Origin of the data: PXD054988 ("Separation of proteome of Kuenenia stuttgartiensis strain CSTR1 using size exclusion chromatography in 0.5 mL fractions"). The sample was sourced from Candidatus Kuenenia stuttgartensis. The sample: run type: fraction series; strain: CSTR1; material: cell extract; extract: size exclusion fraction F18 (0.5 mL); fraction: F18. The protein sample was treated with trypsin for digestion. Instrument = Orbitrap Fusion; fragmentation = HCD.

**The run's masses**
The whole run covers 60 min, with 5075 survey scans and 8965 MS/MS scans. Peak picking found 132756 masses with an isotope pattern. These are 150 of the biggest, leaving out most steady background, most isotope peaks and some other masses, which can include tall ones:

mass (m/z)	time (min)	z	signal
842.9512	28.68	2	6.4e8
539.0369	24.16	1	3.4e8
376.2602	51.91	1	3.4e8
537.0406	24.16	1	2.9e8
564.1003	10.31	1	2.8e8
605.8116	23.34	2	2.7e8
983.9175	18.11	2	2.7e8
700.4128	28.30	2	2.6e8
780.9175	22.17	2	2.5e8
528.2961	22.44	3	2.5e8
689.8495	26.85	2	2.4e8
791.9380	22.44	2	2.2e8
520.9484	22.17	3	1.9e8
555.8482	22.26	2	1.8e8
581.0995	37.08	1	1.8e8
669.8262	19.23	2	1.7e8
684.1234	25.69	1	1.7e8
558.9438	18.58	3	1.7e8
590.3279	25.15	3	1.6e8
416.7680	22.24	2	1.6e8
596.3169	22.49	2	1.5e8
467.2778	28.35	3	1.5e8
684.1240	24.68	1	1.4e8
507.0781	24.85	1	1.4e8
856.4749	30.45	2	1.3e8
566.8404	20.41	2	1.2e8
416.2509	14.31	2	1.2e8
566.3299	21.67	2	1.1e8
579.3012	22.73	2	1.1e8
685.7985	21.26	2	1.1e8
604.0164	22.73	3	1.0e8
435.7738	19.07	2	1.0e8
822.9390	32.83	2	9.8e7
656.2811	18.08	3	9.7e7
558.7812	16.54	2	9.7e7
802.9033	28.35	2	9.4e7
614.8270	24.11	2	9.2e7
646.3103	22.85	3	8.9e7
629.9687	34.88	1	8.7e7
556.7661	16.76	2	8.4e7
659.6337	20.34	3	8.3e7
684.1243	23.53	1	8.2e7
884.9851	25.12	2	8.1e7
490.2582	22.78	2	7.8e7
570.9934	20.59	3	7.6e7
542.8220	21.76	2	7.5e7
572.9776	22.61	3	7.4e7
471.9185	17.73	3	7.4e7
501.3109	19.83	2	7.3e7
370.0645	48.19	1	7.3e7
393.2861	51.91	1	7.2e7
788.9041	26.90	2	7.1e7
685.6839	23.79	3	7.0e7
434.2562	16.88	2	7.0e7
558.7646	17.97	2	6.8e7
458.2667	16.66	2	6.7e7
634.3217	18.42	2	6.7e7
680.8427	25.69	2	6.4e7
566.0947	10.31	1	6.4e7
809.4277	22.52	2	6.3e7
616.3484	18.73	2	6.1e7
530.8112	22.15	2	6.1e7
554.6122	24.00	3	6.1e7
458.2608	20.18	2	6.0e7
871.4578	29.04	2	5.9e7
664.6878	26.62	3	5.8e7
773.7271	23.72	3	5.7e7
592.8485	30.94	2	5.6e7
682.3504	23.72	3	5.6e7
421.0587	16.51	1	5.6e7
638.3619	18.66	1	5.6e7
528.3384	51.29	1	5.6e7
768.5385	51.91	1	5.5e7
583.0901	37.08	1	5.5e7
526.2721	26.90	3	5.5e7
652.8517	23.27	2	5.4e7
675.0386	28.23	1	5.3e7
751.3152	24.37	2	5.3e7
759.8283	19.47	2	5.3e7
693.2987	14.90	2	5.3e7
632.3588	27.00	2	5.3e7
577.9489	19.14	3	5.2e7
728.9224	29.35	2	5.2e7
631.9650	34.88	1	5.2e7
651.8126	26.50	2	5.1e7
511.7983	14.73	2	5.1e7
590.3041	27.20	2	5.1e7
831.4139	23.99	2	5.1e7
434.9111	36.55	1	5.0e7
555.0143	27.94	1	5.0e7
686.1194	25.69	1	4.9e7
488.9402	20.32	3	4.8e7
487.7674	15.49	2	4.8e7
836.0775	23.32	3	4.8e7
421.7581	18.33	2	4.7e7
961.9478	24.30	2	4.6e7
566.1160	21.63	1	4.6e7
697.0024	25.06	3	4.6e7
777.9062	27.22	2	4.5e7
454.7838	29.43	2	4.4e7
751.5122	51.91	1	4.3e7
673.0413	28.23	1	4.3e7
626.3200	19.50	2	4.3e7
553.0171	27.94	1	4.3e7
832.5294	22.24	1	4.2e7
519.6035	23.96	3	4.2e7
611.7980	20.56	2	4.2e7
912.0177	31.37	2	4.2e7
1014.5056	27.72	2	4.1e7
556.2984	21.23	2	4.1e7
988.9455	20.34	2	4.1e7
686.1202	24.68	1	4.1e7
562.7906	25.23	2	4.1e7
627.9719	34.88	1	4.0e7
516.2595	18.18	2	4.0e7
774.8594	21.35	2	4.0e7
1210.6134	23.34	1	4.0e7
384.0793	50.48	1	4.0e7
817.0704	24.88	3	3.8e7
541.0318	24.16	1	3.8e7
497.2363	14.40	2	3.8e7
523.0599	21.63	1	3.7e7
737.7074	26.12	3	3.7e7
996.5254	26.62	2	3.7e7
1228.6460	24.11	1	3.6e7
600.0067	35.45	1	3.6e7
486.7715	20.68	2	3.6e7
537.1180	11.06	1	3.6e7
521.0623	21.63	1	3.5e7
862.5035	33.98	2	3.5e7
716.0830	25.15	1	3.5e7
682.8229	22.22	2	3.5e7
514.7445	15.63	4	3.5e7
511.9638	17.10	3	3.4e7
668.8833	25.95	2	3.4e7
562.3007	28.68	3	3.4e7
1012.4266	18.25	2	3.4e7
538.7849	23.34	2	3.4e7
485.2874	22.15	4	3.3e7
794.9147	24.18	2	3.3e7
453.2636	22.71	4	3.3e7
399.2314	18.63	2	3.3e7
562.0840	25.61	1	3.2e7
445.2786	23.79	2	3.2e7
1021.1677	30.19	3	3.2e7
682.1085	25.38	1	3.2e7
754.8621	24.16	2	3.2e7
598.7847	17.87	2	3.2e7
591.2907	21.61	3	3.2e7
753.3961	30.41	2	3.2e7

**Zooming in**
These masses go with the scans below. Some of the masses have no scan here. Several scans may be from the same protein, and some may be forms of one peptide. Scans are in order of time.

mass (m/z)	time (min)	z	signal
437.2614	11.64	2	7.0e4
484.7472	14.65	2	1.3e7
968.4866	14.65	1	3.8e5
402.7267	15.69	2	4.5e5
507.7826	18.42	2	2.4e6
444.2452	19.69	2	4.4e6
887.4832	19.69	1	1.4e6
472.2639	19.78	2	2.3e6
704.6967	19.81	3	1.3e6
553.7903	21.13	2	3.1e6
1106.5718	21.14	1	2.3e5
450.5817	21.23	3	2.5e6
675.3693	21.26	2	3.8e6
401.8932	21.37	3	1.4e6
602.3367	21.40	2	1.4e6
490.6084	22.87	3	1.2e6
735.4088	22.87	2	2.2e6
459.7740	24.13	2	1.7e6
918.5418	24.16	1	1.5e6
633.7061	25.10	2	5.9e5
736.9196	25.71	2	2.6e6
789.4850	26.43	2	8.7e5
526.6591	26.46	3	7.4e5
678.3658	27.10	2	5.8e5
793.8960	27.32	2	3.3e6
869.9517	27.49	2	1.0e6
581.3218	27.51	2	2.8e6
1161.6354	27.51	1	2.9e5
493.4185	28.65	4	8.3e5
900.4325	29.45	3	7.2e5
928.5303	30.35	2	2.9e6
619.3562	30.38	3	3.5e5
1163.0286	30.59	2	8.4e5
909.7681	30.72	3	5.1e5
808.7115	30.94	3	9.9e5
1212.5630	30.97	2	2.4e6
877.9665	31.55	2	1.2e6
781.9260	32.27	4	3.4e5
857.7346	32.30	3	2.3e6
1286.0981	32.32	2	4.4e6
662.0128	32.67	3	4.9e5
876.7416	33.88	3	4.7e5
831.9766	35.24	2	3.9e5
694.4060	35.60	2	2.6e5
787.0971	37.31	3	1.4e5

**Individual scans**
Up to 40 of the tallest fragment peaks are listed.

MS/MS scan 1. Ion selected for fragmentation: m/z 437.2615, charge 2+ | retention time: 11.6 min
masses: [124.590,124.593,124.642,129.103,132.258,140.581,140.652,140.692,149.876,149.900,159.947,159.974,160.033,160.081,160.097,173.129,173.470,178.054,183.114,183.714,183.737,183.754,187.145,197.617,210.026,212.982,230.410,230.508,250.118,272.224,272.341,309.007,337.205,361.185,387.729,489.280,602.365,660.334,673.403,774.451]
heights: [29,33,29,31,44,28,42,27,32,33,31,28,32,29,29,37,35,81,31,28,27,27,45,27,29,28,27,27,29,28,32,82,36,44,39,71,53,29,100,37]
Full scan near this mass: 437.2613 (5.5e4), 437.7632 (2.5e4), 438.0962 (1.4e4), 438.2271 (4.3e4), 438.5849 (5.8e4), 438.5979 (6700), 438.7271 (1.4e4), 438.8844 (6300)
Best candidate: VTAIKGER
Assignment confidence: 0.99
Source protein: uroporphyrinogen-III C-methyltransferase (cobA, Q1Q2H6, Kuenenia stuttgartiensis)
Labelled peaks: a2 = 173.129, b2-H2O = 183.114, y6++ = 337.205, y3 = 361.185, y7++ = 387.729, y4 = 489.280, y5 = 602.365, y6 = 673.403, y7 = 774.451

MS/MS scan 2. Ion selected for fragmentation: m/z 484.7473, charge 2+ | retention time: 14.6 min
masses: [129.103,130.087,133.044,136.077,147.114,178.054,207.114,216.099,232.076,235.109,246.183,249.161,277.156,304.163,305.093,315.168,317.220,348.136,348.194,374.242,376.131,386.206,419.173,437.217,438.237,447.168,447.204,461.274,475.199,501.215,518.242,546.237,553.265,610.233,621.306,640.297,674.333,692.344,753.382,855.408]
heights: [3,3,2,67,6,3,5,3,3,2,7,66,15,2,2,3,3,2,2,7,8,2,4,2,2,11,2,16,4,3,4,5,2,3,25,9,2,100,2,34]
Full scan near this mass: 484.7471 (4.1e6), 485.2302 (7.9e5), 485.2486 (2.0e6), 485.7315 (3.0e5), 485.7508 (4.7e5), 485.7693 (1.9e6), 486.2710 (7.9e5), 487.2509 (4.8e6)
Best candidate: LYAC[Carbamidomethyl]SGAVK
Assignment confidence: 0.99
Source protein: DsrE/DsrF-like family protein (KsCSTR_29720, Q1Q5P6, Kuenenia stuttgartiensis)
Labelled peaks: y1-H2O = 129.103, y1-NH3 = 130.087, imm C(cam) = 133.044, imm Y = 136.077, y1 = 147.114, int(YA-CO) = 207.114, int(SGA) = 216.099, int(AC[Carbamidomethyl]) = 232.076, int(YA) = 235.109, y2 = 246.183, a2 = 249.161, b2 = 277.156, int(C[Carbamidomethyl]SG) = 305.093, int(SGAV) = 315.168, y3 = 317.220, b3 = 348.194, y4 = 374.242, int(AC[Carbamidomethyl]SG) = 376.131, y5 = 461.274, y6 = 621.306, y7-H2O = 674.333, y7 = 692.344, y8 = 855.408

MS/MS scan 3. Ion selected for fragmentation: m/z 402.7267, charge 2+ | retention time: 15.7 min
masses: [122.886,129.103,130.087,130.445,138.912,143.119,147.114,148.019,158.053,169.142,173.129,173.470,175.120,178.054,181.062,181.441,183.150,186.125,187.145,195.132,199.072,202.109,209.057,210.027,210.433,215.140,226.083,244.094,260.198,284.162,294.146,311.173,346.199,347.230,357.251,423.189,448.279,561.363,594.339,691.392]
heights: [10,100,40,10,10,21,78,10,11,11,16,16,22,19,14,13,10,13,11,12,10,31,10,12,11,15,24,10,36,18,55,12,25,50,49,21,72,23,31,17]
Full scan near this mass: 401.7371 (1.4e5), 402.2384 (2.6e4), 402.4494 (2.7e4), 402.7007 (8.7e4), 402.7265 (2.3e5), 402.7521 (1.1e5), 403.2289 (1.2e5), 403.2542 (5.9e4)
Best candidate: ENITSLK
Assignment confidence: 0.90
Source protein: uroporphyrinogen-III C-methyltransferase (cobA, Q1Q2H6, Kuenenia stuttgartiensis)
Labelled peaks: y1-H2O = 129.103, y1-NH3 = 130.087, y1 = 147.114, b2-H2O = 226.083, b2 = 244.094, y2 = 260.198, y3 = 347.230, y4 = 448.279, y5 = 561.363

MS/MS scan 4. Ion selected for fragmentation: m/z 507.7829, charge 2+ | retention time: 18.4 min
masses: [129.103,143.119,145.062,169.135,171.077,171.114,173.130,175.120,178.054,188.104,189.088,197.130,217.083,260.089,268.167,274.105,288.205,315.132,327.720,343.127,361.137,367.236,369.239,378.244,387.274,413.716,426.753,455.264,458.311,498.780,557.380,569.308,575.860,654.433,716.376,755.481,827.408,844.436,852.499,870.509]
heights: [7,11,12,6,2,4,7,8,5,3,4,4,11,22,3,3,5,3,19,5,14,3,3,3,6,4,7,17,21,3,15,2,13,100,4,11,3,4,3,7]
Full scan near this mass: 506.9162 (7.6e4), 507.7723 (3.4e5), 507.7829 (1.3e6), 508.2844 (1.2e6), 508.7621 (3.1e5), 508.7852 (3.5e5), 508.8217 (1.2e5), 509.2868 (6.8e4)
Best candidate: SGDTPVAVIR
Assignment confidence: 0.99
Source protein: uroporphyrinogen-III C-methyltransferase (cobA, Q1Q2H6, Kuenenia stuttgartiensis)
Labelled peaks: int(VA-CO) = 143.119, b2 = 145.062, int(PV-CO) = 169.135, int(VA) = 171.114, y1 = 175.120, int(DT-CO) = 189.088, int(PV) = 197.130, int(DT) = 217.083, b3 = 260.089, int(PVA) = 268.167, int(GDT) = 274.105, y2 = 288.205, y6++ = 327.720, b4-H2O = 343.127, b4 = 361.137, int(PVAV) = 367.236, y7-H2O++ = 369.239, y7++ = 378.244, y3 = 387.274, y8-H2O++ = 426.753, y9-H2O++ = 455.264, y4 = 458.311, precursor-H2O++ = 498.780, y5 = 557.380, y6 = 654.433, y7 = 755.481, y8-H2O = 852.499, y8 = 870.509

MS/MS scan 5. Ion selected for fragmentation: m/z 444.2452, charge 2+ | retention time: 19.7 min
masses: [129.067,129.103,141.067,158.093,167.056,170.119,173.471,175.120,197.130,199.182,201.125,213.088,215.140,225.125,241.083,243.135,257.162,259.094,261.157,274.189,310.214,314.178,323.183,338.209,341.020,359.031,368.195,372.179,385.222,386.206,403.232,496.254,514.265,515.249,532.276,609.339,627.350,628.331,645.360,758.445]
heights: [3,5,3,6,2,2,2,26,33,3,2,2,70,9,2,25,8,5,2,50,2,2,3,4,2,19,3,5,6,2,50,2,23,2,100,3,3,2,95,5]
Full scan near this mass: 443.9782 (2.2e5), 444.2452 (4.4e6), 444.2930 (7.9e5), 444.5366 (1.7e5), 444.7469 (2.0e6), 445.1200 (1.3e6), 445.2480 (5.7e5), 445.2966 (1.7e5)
Best candidate: ELLEEVR
Assignment confidence: 0.98
Source protein: DsrE/DsrF-like family protein (KsCSTR_29720, Q1Q5P6, Kuenenia stuttgartiensis)
Labelled peaks: y1-NH3 = 158.093, y1 = 175.120, a2 = 215.140, b2-H2O = 225.125, int(EE-H2O) = 241.083, b2 = 243.135, y2-NH3 = 257.162, int(EE) = 259.094, y2 = 274.189, y5-H2O++ = 314.178, y5++ = 323.183, b3-H2O = 338.209, int(LEE) = 372.179, y3-H2O = 385.222, y3-NH3 = 386.206, y3 = 403.232, y4-H2O = 514.265, y4-NH3 = 515.249, y4 = 532.276, y5-H2O = 627.350, y5-NH3 = 628.331, y5 = 645.360, y6 = 758.445

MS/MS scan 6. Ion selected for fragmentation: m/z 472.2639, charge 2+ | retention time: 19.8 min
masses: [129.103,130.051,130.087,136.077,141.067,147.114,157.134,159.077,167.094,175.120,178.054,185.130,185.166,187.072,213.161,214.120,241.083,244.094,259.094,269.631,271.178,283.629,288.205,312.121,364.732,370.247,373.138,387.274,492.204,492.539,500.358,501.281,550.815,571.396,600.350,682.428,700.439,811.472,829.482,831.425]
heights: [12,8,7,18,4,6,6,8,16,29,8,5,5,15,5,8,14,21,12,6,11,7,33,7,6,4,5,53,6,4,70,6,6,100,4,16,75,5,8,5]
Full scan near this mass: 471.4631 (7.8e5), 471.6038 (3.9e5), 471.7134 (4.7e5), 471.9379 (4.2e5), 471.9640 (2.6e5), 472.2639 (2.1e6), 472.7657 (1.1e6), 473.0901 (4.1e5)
Best candidate: GGEEALVLR
Assignment confidence: 0.99
Source protein: uroporphyrinogen-III C-methyltransferase (cobA, Q1Q2H6, Kuenenia stuttgartiensis)
Labelled peaks: int(AL-CO) = 157.134, int(GE-CO) = 159.077, y1 = 175.120, int(AL) = 185.130, int(LV-CO) = 185.166, int(GE) = 187.072, int(LV) = 213.161, int(EE-H2O) = 241.083, b3 = 244.094, int(EE) = 259.094, y2-NH3 = 271.178, y2 = 288.205, y3-NH3 = 370.247, b4 = 373.138, y3 = 387.274, y4 = 500.358, y5 = 571.396, y6-H2O = 682.428, y6 = 700.439, y7-H2O = 811.472, y7 = 829.482

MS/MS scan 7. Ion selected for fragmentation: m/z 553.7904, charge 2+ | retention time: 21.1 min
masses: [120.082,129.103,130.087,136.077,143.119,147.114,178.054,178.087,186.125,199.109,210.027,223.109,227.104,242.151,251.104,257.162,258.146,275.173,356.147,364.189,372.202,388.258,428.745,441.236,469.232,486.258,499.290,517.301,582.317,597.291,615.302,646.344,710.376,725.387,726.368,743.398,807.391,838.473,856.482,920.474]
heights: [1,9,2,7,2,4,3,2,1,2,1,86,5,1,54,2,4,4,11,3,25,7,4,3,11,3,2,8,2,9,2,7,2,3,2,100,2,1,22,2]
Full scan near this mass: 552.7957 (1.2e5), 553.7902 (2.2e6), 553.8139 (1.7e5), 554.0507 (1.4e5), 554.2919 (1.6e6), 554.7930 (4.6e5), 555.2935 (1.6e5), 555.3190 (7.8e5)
Best candidate: SYLPEELQK
Assignment confidence: 0.99
Source protein: uroporphyrinogen-III C-methyltransferase (cobA, Q1Q2H6, Kuenenia stuttgartiensis)
Labelled peaks: y1-H2O = 129.103, y1-NH3 = 130.087, imm Y = 136.077, y1 = 147.114, int(PE-CO) = 199.109, a2 = 223.109, int(PE) = 227.104, int(LQ) = 242.151, b2 = 251.104, y2-H2O = 257.162, y2-NH3 = 258.146, y2 = 275.173, int(PEE) = 356.147, b3 = 364.189, y6++ = 372.202, y3 = 388.258, y7++ = 428.745, int(LPEE) = 469.232, y4-H2O = 499.290, y4 = 517.301, int(PEELQ) = 597.291, y5 = 646.344, y6-H2O = 725.387, y6-NH3 = 726.368, y6 = 743.398, y7-H2O = 838.473, y7 = 856.482

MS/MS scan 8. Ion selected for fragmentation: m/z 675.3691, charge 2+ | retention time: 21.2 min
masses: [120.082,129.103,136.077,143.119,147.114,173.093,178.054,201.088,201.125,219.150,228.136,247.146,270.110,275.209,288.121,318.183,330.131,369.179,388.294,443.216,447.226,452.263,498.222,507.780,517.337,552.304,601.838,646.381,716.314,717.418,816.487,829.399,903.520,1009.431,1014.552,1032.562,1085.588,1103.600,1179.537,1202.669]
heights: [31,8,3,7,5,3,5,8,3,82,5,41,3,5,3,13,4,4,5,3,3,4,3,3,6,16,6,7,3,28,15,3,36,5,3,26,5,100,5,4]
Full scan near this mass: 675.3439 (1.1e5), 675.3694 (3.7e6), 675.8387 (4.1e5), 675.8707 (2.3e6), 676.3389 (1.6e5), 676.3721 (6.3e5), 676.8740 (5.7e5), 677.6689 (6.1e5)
Best candidate: FVAESVAEELKK
Assignment confidence: 0.99
Source protein: uroporphyrinogen-III C-methyltransferase (cobA, Q1Q2H6, Kuenenia stuttgartiensis)
Labelled peaks: imm F = 120.082, y1-H2O = 129.103, y1 = 147.114, int(AE-CO) = 173.093, int(AE) = 201.088, a2 = 219.150, b2 = 247.146, int(AES-H2O) = 270.110, y2 = 275.209, int(AES) = 288.121, b3 = 318.183, int(AEE) = 330.131, y3 = 388.294, int(AEEL) = 443.216, b4 = 447.226, y8++ = 452.263, y9-H2O++ = 507.780, y4 = 517.337, y10++ = 552.304, y11++ = 601.838, y5 = 646.381, y6 = 717.418, y7 = 816.487, y8 = 903.520, y9-H2O = 1014.552, y9 = 1032.562, y10-H2O = 1085.588, y10 = 1103.600, y11 = 1202.669

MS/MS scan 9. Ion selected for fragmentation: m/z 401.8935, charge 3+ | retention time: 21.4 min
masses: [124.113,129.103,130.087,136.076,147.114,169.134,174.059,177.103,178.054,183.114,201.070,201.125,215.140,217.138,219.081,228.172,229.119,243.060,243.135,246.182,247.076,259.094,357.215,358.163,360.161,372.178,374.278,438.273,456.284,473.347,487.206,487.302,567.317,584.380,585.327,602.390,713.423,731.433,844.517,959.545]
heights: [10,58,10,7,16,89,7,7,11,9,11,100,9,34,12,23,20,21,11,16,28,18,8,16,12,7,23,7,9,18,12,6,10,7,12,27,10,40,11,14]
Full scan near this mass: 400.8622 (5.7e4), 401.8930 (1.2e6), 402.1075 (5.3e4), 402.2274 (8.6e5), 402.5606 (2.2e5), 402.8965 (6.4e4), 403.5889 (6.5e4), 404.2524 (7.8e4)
Best candidate: LMDLEEVKVK
Assignment confidence: 0.99
Source protein: DsrE/DsrF-like family protein (KsCSTR_29720, Q1Q5P6, Kuenenia stuttgartiensis)
Labelled peaks: y1-H2O = 129.103, y1-NH3 = 130.087, y1 = 147.114, a2 = 217.138, y2-H2O = 228.172, y2 = 246.182, y6-H2O++ = 357.215, int(DLE) = 358.163, b3 = 360.161, int(LEE) = 372.178, y3 = 374.278, int(EVKV) = 456.284, y4 = 473.347, int(DLEE) = 487.206, y5-H2O = 584.380, y5 = 602.390, y6-H2O = 713.423, y6 = 731.433, y7 = 844.517, y8 = 959.545

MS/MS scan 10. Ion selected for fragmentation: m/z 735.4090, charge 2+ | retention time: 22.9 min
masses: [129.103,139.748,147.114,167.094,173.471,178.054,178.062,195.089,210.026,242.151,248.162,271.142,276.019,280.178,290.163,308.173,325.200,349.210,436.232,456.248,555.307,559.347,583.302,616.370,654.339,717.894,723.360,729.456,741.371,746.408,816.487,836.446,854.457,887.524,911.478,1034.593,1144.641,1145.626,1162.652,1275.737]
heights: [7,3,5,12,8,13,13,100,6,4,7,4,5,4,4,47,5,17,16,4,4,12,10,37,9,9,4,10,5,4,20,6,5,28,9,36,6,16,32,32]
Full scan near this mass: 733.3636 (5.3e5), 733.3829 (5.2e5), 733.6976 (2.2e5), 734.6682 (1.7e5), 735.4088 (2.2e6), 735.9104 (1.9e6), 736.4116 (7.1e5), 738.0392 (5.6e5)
Best candidate: GHIQFASIGPITTK
Assignment confidence: 0.99
Source protein: uroporphyrinogen-III C-methyltransferase (cobA, Q1Q2H6, Kuenenia stuttgartiensis)
Labelled peaks: y1-H2O = 129.103, y1 = 147.114, a2 = 167.094, b2 = 195.089, int(IQ) = 242.151, y2 = 248.162, a3 = 280.178, b3-H2O = 290.163, b3 = 308.173, y3 = 349.210, b4 = 436.232, a5 = 555.307, y5 = 559.347, b5 = 583.302, y6 = 616.370, b6 = 654.339, b7-H2O = 723.360, y7 = 729.456, b7 = 741.371, y8 = 816.487, b8-H2O = 836.446, b8 = 854.457, y9 = 887.524, b9 = 911.478, y10 = 1034.593, y11-H2O = 1144.641, y11-NH3 = 1145.626, y11 = 1162.652, y12 = 1275.737

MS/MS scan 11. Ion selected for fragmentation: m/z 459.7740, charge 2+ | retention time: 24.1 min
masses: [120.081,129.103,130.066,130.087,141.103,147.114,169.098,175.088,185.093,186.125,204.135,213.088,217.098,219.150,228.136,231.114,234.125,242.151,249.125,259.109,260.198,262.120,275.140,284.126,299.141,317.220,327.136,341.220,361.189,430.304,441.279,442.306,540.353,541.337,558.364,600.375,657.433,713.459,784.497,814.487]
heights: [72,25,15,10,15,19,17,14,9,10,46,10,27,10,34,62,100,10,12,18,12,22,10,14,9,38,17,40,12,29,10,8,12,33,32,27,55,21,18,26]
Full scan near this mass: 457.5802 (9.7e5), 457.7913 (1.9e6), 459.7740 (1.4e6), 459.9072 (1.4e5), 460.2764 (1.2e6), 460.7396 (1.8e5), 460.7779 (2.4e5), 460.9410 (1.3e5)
Best candidate: NFVQLIGK
Assignment confidence: 0.99
Source protein: uroporphyrinogen-III C-methyltransferase (cobA, Q1Q2H6, Kuenenia stuttgartiensis)
Labelled peaks: imm F = 120.081, y1-H2O = 129.103, y1-NH3 = 130.087, y1 = 147.114, y2-H2O = 186.125, y2 = 204.135, int(VQ) = 228.136, a2 = 234.125, int(QL) = 242.151, b2 = 262.120, y3 = 317.220, int(VQL) = 341.220, b3 = 361.189, y4 = 430.304, y5-NH3 = 541.337, y5 = 558.364, y6 = 657.433

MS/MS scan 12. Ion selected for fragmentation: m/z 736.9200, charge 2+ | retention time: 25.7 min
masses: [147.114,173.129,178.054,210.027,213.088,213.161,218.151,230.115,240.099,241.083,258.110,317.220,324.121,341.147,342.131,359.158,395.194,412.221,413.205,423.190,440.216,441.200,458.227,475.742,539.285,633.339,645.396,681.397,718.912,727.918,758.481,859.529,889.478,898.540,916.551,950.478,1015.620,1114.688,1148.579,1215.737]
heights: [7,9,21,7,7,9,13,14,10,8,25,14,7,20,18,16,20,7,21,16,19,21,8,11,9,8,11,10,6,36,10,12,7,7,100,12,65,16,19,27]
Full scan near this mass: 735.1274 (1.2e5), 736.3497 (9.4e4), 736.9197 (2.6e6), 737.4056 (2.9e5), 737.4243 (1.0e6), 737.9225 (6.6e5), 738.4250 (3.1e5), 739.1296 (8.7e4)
Best candidate: QETVVGTLNTIVAK
Assignment confidence: 0.99
Source protein: uroporphyrinogen-III C-methyltransferase (cobA, Q1Q2H6, Kuenenia stuttgartiensis)
Labelled peaks: y1 = 147.114, int(IV) = 213.161, y2 = 218.151, a2 = 230.115, b2-H2O = 240.099, b2-NH3 = 241.083, b2 = 258.110, y3 = 317.220, b3-H2O = 341.147, b3-NH3 = 342.131, b3 = 359.158, b4-H2O = 440.216, b4-NH3 = 441.200, b4 = 458.227, b5-H2O = 539.285, y6 = 645.396, precursor-H2O++ = 727.918, y7 = 758.481, y8 = 859.529, y9-H2O = 898.540, y9 = 916.551, y10 = 1015.620, y11 = 1114.688, y12 = 1215.737

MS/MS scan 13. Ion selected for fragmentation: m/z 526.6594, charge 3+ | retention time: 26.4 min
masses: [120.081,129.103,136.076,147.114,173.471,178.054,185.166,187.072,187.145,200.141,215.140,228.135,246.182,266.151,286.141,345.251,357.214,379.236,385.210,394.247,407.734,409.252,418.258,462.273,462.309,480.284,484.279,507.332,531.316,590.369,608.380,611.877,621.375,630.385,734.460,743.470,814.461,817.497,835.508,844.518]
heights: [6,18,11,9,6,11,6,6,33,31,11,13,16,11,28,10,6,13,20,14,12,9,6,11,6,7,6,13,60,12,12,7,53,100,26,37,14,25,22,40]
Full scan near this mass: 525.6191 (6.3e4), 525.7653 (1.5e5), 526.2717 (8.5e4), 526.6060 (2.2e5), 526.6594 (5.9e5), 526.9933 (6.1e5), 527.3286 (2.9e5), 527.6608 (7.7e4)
Best candidate: NIKPPAITIVGEVVK
Assignment confidence: 0.99
Source protein: uroporphyrinogen-III C-methyltransferase (cobA, Q1Q2H6, Kuenenia stuttgartiensis)
Labelled peaks: y1-H2O = 129.103, y1 = 147.114, int(GE) = 187.072, int(IT-CO) = 187.145, a2 = 200.141, int(IT) = 215.140, b2 = 228.135, y2 = 246.182, int(PPA) = 266.151, int(VGE) = 286.141, y3 = 345.251, int(PPAI) = 379.236, int(VGEV) = 385.210, int(KPPA) = 394.247, b8-H2O++ = 409.252, b8++ = 418.258, int(PPAIT) = 480.284, y5 = 531.316, y12++ = 611.877, b6 = 621.375, y6 = 630.385, b7 = 734.460, y7 = 743.470, b8-H2O = 817.497, b8 = 835.508, y8 = 844.518

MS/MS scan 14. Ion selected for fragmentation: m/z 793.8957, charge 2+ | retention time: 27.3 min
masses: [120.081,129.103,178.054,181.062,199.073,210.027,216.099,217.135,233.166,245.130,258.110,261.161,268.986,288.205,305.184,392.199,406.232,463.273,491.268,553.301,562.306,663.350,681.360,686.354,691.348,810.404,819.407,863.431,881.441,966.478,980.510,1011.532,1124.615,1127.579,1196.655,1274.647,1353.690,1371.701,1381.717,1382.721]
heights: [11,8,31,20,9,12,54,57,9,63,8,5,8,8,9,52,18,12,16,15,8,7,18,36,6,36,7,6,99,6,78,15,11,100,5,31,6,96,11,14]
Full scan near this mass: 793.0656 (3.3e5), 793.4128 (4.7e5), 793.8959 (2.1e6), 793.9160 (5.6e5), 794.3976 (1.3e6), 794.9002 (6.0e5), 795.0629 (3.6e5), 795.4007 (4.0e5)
Best candidate: unidentified

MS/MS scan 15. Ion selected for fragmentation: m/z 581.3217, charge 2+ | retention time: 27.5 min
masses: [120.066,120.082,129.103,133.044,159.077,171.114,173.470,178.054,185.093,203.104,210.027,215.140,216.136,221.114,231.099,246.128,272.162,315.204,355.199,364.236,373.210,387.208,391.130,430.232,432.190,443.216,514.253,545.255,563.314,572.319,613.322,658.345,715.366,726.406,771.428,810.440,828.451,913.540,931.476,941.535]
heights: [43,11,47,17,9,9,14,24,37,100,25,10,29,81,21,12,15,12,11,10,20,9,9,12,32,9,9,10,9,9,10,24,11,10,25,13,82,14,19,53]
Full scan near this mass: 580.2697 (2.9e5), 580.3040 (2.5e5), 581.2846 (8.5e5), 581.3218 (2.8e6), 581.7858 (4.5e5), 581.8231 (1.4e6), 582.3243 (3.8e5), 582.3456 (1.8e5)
Best candidate: SKVDDILGLTT
Assignment confidence: 0.99
Source protein: DsrE/DsrF-like family protein (KsCSTR_29720, Q1Q5P6, Kuenenia stuttgartiensis)
Labelled peaks: y1 = 120.066, int(LG) = 171.114, y2-H2O = 203.104, int(LT) = 215.140, b2 = 216.136, y2 = 221.114, int(GLT) = 272.162, b3 = 315.204, y4-H2O = 373.210, b4 = 430.232, int(VDDI) = 443.216, b5 = 545.255, precursor-H2O++ = 572.319, b6 = 658.345, b7 = 771.428, b8-H2O = 810.440, b8 = 828.451, a9 = 913.540, b9 = 941.535

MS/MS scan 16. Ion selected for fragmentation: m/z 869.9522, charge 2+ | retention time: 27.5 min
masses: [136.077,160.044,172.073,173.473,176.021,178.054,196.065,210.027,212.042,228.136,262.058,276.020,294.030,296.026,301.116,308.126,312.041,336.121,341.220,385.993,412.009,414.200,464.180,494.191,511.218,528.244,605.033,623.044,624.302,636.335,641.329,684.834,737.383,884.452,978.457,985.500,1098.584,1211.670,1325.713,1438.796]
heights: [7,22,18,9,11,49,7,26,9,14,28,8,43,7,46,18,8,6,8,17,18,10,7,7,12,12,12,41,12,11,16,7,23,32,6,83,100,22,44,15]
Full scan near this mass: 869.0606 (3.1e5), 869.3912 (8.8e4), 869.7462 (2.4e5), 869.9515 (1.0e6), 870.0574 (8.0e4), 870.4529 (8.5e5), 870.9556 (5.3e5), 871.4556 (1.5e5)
Best candidate: NGEINIITFTSSSTVR
Assignment confidence: 0.99
Source protein: uroporphyrinogen-III C-methyltransferase (cobA, Q1Q2H6, Kuenenia stuttgartiensis)
Labelled peaks: b2 = 172.073, int(IN) = 228.136, b3 = 301.116, int(INI) = 341.220, b4 = 414.200, b5-NH3 = 511.218, b5 = 528.244, b6-NH3 = 624.302, y6 = 636.335, b6 = 641.329, y7 = 737.383, y8 = 884.452, y9 = 985.500, y10 = 1098.584, y11 = 1211.670, y12 = 1325.713, y13 = 1438.796

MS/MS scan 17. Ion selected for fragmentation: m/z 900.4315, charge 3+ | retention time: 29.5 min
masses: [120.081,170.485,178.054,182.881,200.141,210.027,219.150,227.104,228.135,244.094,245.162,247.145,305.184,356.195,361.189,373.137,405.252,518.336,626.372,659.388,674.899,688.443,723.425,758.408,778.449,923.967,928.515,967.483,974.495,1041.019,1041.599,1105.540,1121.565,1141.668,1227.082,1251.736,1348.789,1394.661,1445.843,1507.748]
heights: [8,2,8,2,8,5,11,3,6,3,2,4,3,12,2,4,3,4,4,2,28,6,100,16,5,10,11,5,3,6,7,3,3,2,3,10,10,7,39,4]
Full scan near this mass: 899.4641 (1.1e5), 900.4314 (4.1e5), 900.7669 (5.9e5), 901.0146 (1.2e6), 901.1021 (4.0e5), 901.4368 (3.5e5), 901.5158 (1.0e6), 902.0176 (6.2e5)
Best candidate: FVNEEFSPEILGSEFGEEGEGLRK
Assignment confidence: 0.90
Source protein: DsrE/DsrF-like family protein (KsCSTR_29720, Q1Q5P6, Kuenenia stuttgartiensis)
Labelled peaks: imm F = 120.081, y3-NH3++ = 200.141, a2 = 219.150, int(GEG) = 244.094, b2 = 247.145, b3 = 361.189, int(NEE) = 373.137, y6 = 659.388, y17++ = 923.967, y18++ = 967.483, y9 = 974.495, y19++ = 1041.019, y20++ = 1105.540, y10 = 1121.565, y22++ = 1227.082, y13 = 1394.661, y14 = 1507.748
Probably co-isolated: NLQPPPIIGIPENITGK (2+), giving b2 = 228.135, y3 = 305.184, b3 = 356.195, y7 = 758.408, y9 = 928.515, y10 = 1041.599, y12 = 1251.736, y13 = 1348.789, y14 = 1445.843

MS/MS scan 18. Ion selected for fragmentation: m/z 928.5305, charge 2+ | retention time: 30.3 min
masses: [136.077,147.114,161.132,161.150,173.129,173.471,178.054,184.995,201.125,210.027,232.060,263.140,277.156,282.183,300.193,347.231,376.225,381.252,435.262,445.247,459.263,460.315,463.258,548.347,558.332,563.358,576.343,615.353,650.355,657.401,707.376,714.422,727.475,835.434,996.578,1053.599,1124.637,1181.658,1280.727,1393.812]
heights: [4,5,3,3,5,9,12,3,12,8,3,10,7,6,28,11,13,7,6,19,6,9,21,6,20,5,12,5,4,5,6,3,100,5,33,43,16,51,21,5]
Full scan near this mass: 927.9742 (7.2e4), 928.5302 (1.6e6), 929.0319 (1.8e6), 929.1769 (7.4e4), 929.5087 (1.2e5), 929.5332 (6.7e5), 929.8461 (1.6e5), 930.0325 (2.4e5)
Best candidate: SIVYLVGAGPGDPGLITVK
Assignment confidence: 0.99
Source protein: uroporphyrinogen-III C-methyltransferase (cobA, Q1Q2H6, Kuenenia stuttgartiensis)
Labelled peaks: imm Y = 136.077, y1 = 147.114, a2 = 173.129, b2 = 201.125, int(VY) = 263.140, int(YL) = 277.156, b3-H2O = 282.183, b3 = 300.193, y3 = 347.231, int(IVY) = 376.225, int(PGLI) = 381.252, a4 = 435.262, b4-H2O = 445.247, y4 = 460.315, b4 = 463.258, a5 = 548.347, b5-H2O = 558.332, b5 = 576.343, b6-H2O = 657.401, b7-H2O = 714.422, y7 = 727.475, y10 = 996.578, y11 = 1053.599, y12 = 1124.637, y13 = 1181.658, y14 = 1280.727, y15 = 1393.812

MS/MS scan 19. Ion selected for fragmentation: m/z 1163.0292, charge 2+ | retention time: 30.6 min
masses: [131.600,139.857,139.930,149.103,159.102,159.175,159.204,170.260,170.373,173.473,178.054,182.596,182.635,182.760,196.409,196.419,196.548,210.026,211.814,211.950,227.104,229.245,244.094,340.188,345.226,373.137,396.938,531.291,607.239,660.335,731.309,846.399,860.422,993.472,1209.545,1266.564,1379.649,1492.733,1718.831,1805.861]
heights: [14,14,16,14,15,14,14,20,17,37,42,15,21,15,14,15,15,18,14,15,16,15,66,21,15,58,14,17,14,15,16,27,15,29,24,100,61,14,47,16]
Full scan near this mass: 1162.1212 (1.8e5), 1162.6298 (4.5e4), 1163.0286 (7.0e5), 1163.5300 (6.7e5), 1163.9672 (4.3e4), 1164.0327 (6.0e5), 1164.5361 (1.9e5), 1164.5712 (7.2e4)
Best candidate: NEEFSPEILGSEFGEEGEGLR
Assignment confidence: 0.99
Source protein: DsrE/DsrF-like family protein (KsCSTR_29720, Q1Q5P6, Kuenenia stuttgartiensis)
Labelled peaks: int(PE) = 227.104, b2 = 244.094, int(PEI) = 340.188, y3 = 345.226, b3 = 373.137, y5 = 531.291, b5 = 607.239, y6 = 660.335, y8 = 846.399, y9 = 993.472, y11 = 1209.545, y12 = 1266.564, y13 = 1379.649, y14 = 1492.733, y16 = 1718.831, y17 = 1805.861

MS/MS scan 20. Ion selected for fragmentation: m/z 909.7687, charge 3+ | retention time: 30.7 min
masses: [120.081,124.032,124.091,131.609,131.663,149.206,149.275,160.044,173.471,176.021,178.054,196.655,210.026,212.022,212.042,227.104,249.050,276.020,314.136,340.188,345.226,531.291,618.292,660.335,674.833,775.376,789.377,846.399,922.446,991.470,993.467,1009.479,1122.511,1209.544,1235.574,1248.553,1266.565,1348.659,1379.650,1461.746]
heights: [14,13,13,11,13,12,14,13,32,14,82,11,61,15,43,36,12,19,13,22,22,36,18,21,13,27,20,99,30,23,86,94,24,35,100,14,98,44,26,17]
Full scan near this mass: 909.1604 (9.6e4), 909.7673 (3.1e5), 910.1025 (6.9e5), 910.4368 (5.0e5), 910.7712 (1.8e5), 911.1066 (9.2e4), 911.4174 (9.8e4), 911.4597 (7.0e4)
Relative to scan 19, the neutral mass is about 402.24 Da heavier. Shared peaks include scan 19's y3, y5, y6, y8, y9, y11, y12 and y13. Moved by the same mass: scan 19's b3 to 775.376 (b6 here), b5 to 1009.479 (b8 here).
Best candidate: RFVNEEFSPEILGSEFGEEGEGLR
Assignment confidence: 0.99
Source protein: DsrE/DsrF-like family protein (KsCSTR_29720, Q1Q5P6, Kuenenia stuttgartiensis)
Labelled peaks: imm F = 120.081, int(PE) = 227.104, int(SPE) = 314.136, int(PEI) = 340.188, y3 = 345.226, y5 = 531.291, b10++ = 618.292, y6 = 660.335, b11++ = 674.833, b6 = 775.376, y7 = 789.377, y8 = 846.399, b7 = 922.446, b8-H2O = 991.470, y9 = 993.467, b8 = 1009.479, y10 = 1122.511, y11 = 1209.544, b10 = 1235.574, y12-H2O = 1248.553, y12 = 1266.565, b11 = 1348.659, y13 = 1379.650, b12 = 1461.746

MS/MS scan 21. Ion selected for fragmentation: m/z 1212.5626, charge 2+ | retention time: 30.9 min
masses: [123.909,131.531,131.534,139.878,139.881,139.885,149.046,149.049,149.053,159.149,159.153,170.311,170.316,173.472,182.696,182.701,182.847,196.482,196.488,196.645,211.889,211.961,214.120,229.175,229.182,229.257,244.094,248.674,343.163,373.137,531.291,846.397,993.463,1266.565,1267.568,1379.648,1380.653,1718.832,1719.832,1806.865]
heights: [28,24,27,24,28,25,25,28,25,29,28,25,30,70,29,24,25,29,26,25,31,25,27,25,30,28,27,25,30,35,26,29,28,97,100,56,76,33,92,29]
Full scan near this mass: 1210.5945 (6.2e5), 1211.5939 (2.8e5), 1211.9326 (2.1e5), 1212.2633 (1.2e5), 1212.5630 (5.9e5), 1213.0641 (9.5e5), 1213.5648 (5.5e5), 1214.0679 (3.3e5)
Compared with scan 19, the neutral mass is about 99.07 Da heavier. Recurring here: scan 19's y5, y8, y9, y12, y13 and y16. Moved by the same mass: that scan's b2 to 343.163 (b3 here).
Best candidate: VNEEFSPEILGSEFGEEGEGLR
Assignment confidence: 0.90
Source protein: DsrE/DsrF-like family protein (KsCSTR_29720, Q1Q5P6, Kuenenia stuttgartiensis)
Labelled peaks: b2 = 214.120, int(GEG) = 244.094, b3 = 343.163, int(NEE) = 373.137, y5 = 531.291, y8 = 846.397, y9 = 993.463, y12 = 1266.565, y12 isotope = 1267.568, y13 = 1379.648, y13 isotope = 1380.653, y16 = 1718.832

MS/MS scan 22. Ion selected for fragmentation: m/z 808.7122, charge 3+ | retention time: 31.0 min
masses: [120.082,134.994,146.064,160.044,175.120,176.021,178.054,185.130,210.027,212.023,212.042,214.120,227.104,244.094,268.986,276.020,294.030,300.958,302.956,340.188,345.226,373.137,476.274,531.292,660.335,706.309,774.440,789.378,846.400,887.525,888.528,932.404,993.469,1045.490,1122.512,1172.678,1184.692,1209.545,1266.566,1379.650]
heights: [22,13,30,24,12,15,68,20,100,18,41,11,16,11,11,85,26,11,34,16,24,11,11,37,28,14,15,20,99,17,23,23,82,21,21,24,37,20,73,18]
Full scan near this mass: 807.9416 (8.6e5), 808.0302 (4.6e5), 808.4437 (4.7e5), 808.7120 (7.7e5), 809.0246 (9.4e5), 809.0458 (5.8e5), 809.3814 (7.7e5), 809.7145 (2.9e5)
The same neutral mass as scan 21, in a different charge state and at about the same time. Recurring here: scan 21's b2, y5, y8, y9, y12 and y13.
Best candidate: VNEEFSPEILGSEFGEEGEGLR
Assignment confidence: 0.99
Source protein: DsrE/DsrF-like family protein (KsCSTR_29720, Q1Q5P6, Kuenenia stuttgartiensis)
Labelled peaks: imm F = 120.082, y1 = 175.120, b2 = 214.120, int(PE) = 227.104, int(NE) = 244.094, int(PEI) = 340.188, y3 = 345.226, int(NEE) = 373.137, y5 = 531.292, y6 = 660.335, b6 = 706.309, y7 = 789.378, y8 = 846.400, b8 = 932.404, y9 = 993.469, b9 = 1045.490, y10 = 1122.512, y11 = 1209.545, y12 = 1266.566, y13 = 1379.650

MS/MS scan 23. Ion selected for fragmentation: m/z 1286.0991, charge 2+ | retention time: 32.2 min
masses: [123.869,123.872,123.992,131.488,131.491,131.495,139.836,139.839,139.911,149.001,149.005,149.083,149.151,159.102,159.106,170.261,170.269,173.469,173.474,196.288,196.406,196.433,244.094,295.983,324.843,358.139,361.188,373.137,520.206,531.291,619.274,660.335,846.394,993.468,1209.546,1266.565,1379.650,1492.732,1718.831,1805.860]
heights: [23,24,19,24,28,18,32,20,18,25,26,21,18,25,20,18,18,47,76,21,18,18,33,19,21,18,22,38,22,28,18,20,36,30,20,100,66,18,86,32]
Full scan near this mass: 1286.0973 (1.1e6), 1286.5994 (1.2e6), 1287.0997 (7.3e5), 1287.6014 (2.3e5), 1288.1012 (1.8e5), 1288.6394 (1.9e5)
Against scan 17, the neutral mass is about 128.09 Da lighter. The peaks in common include scan 17's b3. Shifted by that mass: that scan's y6 to 531.291 (y5 here), y9 to 846.394 (y8 here), y10 to 993.468 (y9 here), y13 to 1266.565 (y12 here), y14 to 1379.650 (y13 here).
Best candidate: FVNEEFSPEILGSEFGEEGEGLR
Assignment confidence: 0.99
Source protein: DsrE/DsrF-like family protein (KsCSTR_29720, Q1Q5P6, Kuenenia stuttgartiensis)
Labelled peaks: int(NE) = 244.094, b3 = 361.188, int(NEE) = 373.137, int(NEEF) = 520.206, y5 = 531.291, b5 = 619.274, y6 = 660.335, y8 = 846.394, y9 = 993.468, y11 = 1209.546, y12 = 1266.565, y13 = 1379.650, y14 = 1492.732, y16 = 1718.831, y17 = 1805.860

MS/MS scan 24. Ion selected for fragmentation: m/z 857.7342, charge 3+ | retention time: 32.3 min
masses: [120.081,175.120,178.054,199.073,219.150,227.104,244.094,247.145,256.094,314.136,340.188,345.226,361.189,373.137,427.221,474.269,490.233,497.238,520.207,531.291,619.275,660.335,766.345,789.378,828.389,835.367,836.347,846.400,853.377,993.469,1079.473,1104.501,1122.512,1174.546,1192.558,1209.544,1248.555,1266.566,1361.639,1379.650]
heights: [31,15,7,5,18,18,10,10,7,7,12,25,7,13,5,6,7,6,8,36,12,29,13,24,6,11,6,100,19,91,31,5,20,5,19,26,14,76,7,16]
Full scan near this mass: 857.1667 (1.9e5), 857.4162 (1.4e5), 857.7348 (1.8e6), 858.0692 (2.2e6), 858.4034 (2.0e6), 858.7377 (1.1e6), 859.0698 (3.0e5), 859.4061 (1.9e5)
The same neutral mass as scan 23, in a different charge state and at about the same time. The peaks in common include that scan's b5, y5, y6, y8, y9, y11, y12 and y13.
Best candidate: FVNEEFSPEILGSEFGEEGEGLR
Assignment confidence: 0.99
Source protein: DsrE/DsrF-like family protein (KsCSTR_29720, Q1Q5P6, Kuenenia stuttgartiensis)
Labelled peaks: imm F = 120.081, y1 = 175.120, a2 = 219.150, int(PE) = 227.104, int(NE) = 244.094, b2 = 247.145, int(SPE) = 314.136, int(PEI) = 340.188, y3 = 345.226, b3 = 361.189, int(NEE) = 373.137, int(SPEI) = 427.221, y4 = 474.269, b4 = 490.233, y9++ = 497.238, int(NEEF) = 520.207, y5 = 531.291, b5 = 619.275, y6 = 660.335, b6 = 766.345, y7 = 789.378, y8-H2O = 828.389, b7-H2O = 835.367, b7-NH3 = 836.347, y8 = 846.400, b7 = 853.377, y9 = 993.469, b9 = 1079.473, y10-H2O = 1104.501, y10 = 1122.512, b10-H2O = 1174.546, b10 = 1192.558, y11 = 1209.544, y12-H2O = 1248.555, y12 = 1266.566, y13-H2O = 1361.639, y13 = 1379.650

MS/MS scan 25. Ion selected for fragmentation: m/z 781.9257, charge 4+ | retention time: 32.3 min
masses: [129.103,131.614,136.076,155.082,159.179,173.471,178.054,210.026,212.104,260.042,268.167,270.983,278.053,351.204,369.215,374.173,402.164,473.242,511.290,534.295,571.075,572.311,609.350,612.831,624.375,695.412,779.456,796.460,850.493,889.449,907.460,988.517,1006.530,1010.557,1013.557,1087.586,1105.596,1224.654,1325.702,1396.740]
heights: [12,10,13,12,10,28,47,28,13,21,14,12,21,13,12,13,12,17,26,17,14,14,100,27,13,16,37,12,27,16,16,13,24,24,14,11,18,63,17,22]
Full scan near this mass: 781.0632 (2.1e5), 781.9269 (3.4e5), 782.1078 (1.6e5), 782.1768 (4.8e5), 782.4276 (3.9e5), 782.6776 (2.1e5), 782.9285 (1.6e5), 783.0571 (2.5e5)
Best candidate: EYKIPFEVVPGITAAIATPNYAGIPVTHR
Assignment confidence: 0.90
Source protein: uroporphyrinogen-III C-methyltransferase (cobA, Q1Q2H6, Kuenenia stuttgartiensis)
Labelled peaks: imm Y = 136.076, int(PG) = 155.082, int(PN) = 212.104, int(PGI) = 268.167, int(PGIT) = 369.215, int(PFE) = 374.173, int(PFEV) = 473.242, int(PGITAA) = 511.290, b4 = 534.295, int(PFEVV) = 572.311, y5 = 609.350, y11++ = 612.831, y7 = 779.456, y8 = 850.493, b7-H2O = 889.449, b7 = 907.460, b8-H2O = 988.517, b8 = 1006.530, y20++ = 1010.557, y9 = 1013.557, b9-H2O = 1087.586, b9 = 1105.596, y11 = 1224.654, y12 = 1325.702, y13 = 1396.740

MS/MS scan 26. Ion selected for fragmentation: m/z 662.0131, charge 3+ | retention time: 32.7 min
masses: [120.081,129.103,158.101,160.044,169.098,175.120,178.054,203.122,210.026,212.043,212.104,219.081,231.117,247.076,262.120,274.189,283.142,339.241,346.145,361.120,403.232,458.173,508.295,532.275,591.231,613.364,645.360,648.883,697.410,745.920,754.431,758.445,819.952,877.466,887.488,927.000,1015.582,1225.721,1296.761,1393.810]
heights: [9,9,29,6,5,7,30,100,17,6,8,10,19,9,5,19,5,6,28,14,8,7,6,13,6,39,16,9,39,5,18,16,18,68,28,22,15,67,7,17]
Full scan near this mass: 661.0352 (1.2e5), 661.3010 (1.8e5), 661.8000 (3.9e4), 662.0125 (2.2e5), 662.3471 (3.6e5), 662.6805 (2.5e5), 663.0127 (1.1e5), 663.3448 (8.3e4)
Against scan 5, the neutral mass is about 1096.54 Da heavier. Recurring here: that scan's y1, y2, y3, y4, y5 and y6.
Best candidate: MVDMNPAPLKELLEEVR
Assignment confidence: 0.99
Source protein: DsrE/DsrF-like family protein (KsCSTR_29720, Q1Q5P6, Kuenenia stuttgartiensis)
Labelled peaks: int(PA) = 169.098, y1 = 175.120, a2 = 203.122, int(NP) = 212.104, int(DM-CO) = 219.081, b2 = 231.117, int(DM) = 247.076, y2 = 274.189, int(NPA) = 283.142, int(PLK) = 339.241, b3 = 346.145, int(DMN) = 361.120, y3 = 403.232, int(DMNP) = 458.173, y8++ = 508.295, y4 = 532.275, b5 = 591.231, y10++ = 613.364, y5 = 645.360, y11++ = 648.883, y12++ = 697.410, y13-NH3++ = 745.920, y13++ = 754.431, y6 = 758.445, y14++ = 819.952, y15++ = 877.466, y7 = 887.488, y16++ = 927.000, y8 = 1015.582, y10 = 1225.721, y11 = 1296.761, y12 = 1393.810

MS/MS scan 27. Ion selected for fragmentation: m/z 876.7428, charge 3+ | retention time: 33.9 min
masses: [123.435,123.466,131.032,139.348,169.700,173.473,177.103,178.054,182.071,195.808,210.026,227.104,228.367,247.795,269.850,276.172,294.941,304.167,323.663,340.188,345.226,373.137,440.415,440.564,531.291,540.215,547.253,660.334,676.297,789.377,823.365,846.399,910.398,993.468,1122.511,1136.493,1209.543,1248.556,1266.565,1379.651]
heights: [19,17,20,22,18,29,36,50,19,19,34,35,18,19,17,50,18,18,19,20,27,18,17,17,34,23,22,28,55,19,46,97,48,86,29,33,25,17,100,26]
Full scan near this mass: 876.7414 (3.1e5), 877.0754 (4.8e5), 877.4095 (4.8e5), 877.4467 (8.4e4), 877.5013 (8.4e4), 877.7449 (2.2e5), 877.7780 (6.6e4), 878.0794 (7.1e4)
Against scan 23, this peptide measures about 57.02 Da heavier. Recurring here: scan 23's y5, y6, y8, y9, y11, y12 and y13. Moved by the same mass: that scan's b5 to 676.297.
Best candidate: [Carbamidomethyl]-FVNEEFSPEILGSEFGEEGEGLR
Assignment confidence: 0.75
Source protein: DsrE/DsrF-like family protein (KsCSTR_29720, Q1Q5P6, Kuenenia stuttgartiensis), if the peptide is right
Labelled peaks: a1 = 177.103, int(PE) = 227.104, a2 = 276.172, b2 = 304.167, int(PEI) = 340.188, y3 = 345.226, int(NEE) = 373.137, y5 = 531.291, b4 = 547.253, y6 = 660.334, b5 = 676.297, y7 = 789.377, b6 = 823.365, y8 = 846.399, b7 = 910.398, y9 = 993.468, y10 = 1122.511, b9 = 1136.493, y11 = 1209.543, y12-H2O = 1248.556, y12 = 1266.565, y13 = 1379.651

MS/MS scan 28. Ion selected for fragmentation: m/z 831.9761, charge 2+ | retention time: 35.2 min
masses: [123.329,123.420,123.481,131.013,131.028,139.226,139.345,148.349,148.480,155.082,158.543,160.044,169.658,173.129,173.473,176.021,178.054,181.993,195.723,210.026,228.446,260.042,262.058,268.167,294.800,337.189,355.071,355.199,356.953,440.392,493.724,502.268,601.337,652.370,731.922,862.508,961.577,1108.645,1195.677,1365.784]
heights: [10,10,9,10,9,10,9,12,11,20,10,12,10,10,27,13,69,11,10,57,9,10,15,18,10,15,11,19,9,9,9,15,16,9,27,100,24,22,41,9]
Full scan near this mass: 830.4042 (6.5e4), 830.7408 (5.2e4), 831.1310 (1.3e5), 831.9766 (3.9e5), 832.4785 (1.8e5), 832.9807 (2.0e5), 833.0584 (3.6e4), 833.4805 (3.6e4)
Best candidate: SLPGLSFVPISFISAK
Assignment confidence: 0.99
Source protein: GTPase Der (engA, Q1PY55, Kuenenia stuttgartiensis)
Labelled peaks: a2 = 173.129, int(LPG) = 268.167, b4-H2O = 337.189, b4 = 355.199, int(PGLSF) = 502.268, int(PGLSFV) = 601.337, y6 = 652.370, y14++ = 731.922, y8 = 862.508, y9 = 961.577, y10 = 1108.645, y11 = 1195.677, y13 = 1365.784

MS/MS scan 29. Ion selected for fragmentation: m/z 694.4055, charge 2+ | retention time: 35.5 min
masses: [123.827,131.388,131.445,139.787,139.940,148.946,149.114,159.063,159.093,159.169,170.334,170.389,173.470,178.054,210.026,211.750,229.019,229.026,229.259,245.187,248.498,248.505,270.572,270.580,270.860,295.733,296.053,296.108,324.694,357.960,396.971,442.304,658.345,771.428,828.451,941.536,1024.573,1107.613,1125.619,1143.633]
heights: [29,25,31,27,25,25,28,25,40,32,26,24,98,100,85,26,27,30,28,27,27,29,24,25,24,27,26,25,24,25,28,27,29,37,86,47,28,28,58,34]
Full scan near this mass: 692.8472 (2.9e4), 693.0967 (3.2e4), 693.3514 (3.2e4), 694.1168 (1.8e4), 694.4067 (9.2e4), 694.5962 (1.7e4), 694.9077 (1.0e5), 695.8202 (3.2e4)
Against scan 15, this peptide measures about 226.17 Da heavier. Recurring here: that scan's b6, b7, b8 and b9.
Best candidate: SKVDDILGLTTII
Assignment confidence: 0.90
Source protein: DsrE/DsrF-like family protein (KsCSTR_29720, Q1Q5P6, Kuenenia stuttgartiensis)
Labelled peaks: y2 = 245.187, b6 = 658.345, b7 = 771.428, b8 = 828.451, b9 = 941.536, b10-H2O = 1024.573, b11-H2O = 1125.619, b11 = 1143.633

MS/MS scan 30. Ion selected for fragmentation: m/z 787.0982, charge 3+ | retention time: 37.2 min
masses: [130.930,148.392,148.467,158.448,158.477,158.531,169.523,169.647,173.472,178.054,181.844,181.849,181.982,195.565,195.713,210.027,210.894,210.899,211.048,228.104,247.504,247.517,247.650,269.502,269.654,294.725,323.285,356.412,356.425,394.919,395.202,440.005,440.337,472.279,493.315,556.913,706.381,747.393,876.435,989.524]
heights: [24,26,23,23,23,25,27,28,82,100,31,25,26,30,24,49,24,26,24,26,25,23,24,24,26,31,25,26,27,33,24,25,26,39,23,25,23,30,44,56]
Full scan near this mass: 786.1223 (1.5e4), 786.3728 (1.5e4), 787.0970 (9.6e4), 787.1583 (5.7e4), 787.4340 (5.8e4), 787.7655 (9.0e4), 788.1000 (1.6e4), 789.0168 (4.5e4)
Best candidate: AKEYTIPGLVNAILESTSPIDK
Assignment confidence: 0.60
Source protein: uroporphyrinogen-III C-methyltransferase (cobA, Q1Q2H6, Kuenenia stuttgartiensis), if the peptide is right
Labelled peaks: y4 = 472.279, b6 = 706.381, y7 = 747.393, y8 = 876.435, y9 = 989.524

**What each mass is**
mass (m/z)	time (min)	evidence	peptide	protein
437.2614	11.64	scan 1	VTAIKGER	cobA
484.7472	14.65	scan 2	LYAC[Carbamidomethyl]SGAVK	DsrE/DsrF-like family protein (Q1Q5P6)
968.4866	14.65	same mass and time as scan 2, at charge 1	LYAC[Carbamidomethyl]SGAVK	DsrE/DsrF-like family protein (Q1Q5P6)
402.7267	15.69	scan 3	ENITSLK	cobA
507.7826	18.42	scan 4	SGDTPVAVIR	cobA
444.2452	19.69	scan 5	ELLEEVR	DsrE/DsrF-like family protein (Q1Q5P6)
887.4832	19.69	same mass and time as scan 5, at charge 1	ELLEEVR	DsrE/DsrF-like family protein (Q1Q5P6)
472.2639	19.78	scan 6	GGEEALVLR	cobA
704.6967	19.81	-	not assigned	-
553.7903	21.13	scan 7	SYLPEELQK	cobA
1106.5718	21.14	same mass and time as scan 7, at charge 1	SYLPEELQK	cobA
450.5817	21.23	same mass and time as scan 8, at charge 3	FVAESVAEELKK	cobA
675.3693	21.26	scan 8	FVAESVAEELKK	cobA
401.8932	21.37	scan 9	LMDLEEVKVK	DsrE/DsrF-like family protein (Q1Q5P6)
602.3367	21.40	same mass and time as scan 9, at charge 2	LMDLEEVKVK	DsrE/DsrF-like family protein (Q1Q5P6)
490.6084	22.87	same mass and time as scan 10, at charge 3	GHIQFASIGPITTK	cobA
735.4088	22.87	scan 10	GHIQFASIGPITTK	cobA
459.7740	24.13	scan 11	NFVQLIGK	cobA
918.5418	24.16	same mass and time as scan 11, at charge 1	NFVQLIGK	cobA
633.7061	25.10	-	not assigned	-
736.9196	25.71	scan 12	QETVVGTLNTIVAK	cobA
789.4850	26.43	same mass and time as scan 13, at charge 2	NIKPPAITIVGEVVK	cobA
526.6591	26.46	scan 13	NIKPPAITIVGEVVK	cobA
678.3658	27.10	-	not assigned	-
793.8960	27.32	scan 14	not assigned	-
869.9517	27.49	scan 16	NGEINIITFTSSSTVR	cobA
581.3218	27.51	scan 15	SKVDDILGLTT	DsrE/DsrF-like family protein (Q1Q5P6)
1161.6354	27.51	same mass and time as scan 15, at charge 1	SKVDDILGLTT	DsrE/DsrF-like family protein (Q1Q5P6)
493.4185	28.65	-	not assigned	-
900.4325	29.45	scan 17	FVNEEFSPEILGSEFGEEGEGLRK	DsrE/DsrF-like family protein (Q1Q5P6)
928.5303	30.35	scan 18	SIVYLVGAGPGDPGLITVK	cobA
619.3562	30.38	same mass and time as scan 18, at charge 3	SIVYLVGAGPGDPGLITVK	cobA
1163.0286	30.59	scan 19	NEEFSPEILGSEFGEEGEGLR	DsrE/DsrF-like family protein (Q1Q5P6)
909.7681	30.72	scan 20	RFVNEEFSPEILGSEFGEEGEGLR	DsrE/DsrF-like family protein (Q1Q5P6)
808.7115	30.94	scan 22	VNEEFSPEILGSEFGEEGEGLR	DsrE/DsrF-like family protein (Q1Q5P6)
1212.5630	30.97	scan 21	VNEEFSPEILGSEFGEEGEGLR	DsrE/DsrF-like family protein (Q1Q5P6)
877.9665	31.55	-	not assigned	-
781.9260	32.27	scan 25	EYKIPFEVVPGITAAIATPNYAGIPVTHR	cobA
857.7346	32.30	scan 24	FVNEEFSPEILGSEFGEEGEGLR	DsrE/DsrF-like family protein (Q1Q5P6)
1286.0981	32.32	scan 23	FVNEEFSPEILGSEFGEEGEGLR	DsrE/DsrF-like family protein (Q1Q5P6)
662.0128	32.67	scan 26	MVDMNPAPLKELLEEVR	DsrE/DsrF-like family protein (Q1Q5P6)
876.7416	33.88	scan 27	[Carbamidomethyl]-FVNEEFSPEILGSEFGEEGEGLR (uncertain)	DsrE/DsrF-like family protein (Q1Q5P6), if the peptide is right
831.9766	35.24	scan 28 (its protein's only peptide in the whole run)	SLPGLSFVPISFISAK	engA (rests on one peptide)
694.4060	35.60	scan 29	SKVDDILGLTTII	DsrE/DsrF-like family protein (Q1Q5P6)
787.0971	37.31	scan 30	AKEYTIPGLVNAILESTSPIDK (uncertain)	cobA, if the peptide is right

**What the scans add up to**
- Scans 1, 3, 4, 6, 7, 8, 10, 11, 12, 13, 16, 18 and 25: 13 peptides of uroporphyrinogen-III C-methyltransferase (cobA, Q1Q2H6, Kuenenia stuttgartiensis). These scans cover residues 4-22, 98-135, 191-200, 207-220, 223-237, 363-382, 393-401 and 430-474 of its 508 residues. Scan 30 may belong here too.
- Scans 2, 5, 9, 15, 17, 19, 20, 21, 22, 23, 24, 26 and 29: 11 peptides of DsrE/DsrF-like family protein (KsCSTR_29720, Q1Q5P6, Kuenenia stuttgartiensis). These scans cover residues 47-71, 73-89 and 96-127 of its 139 residues. Scan 27 may belong here too.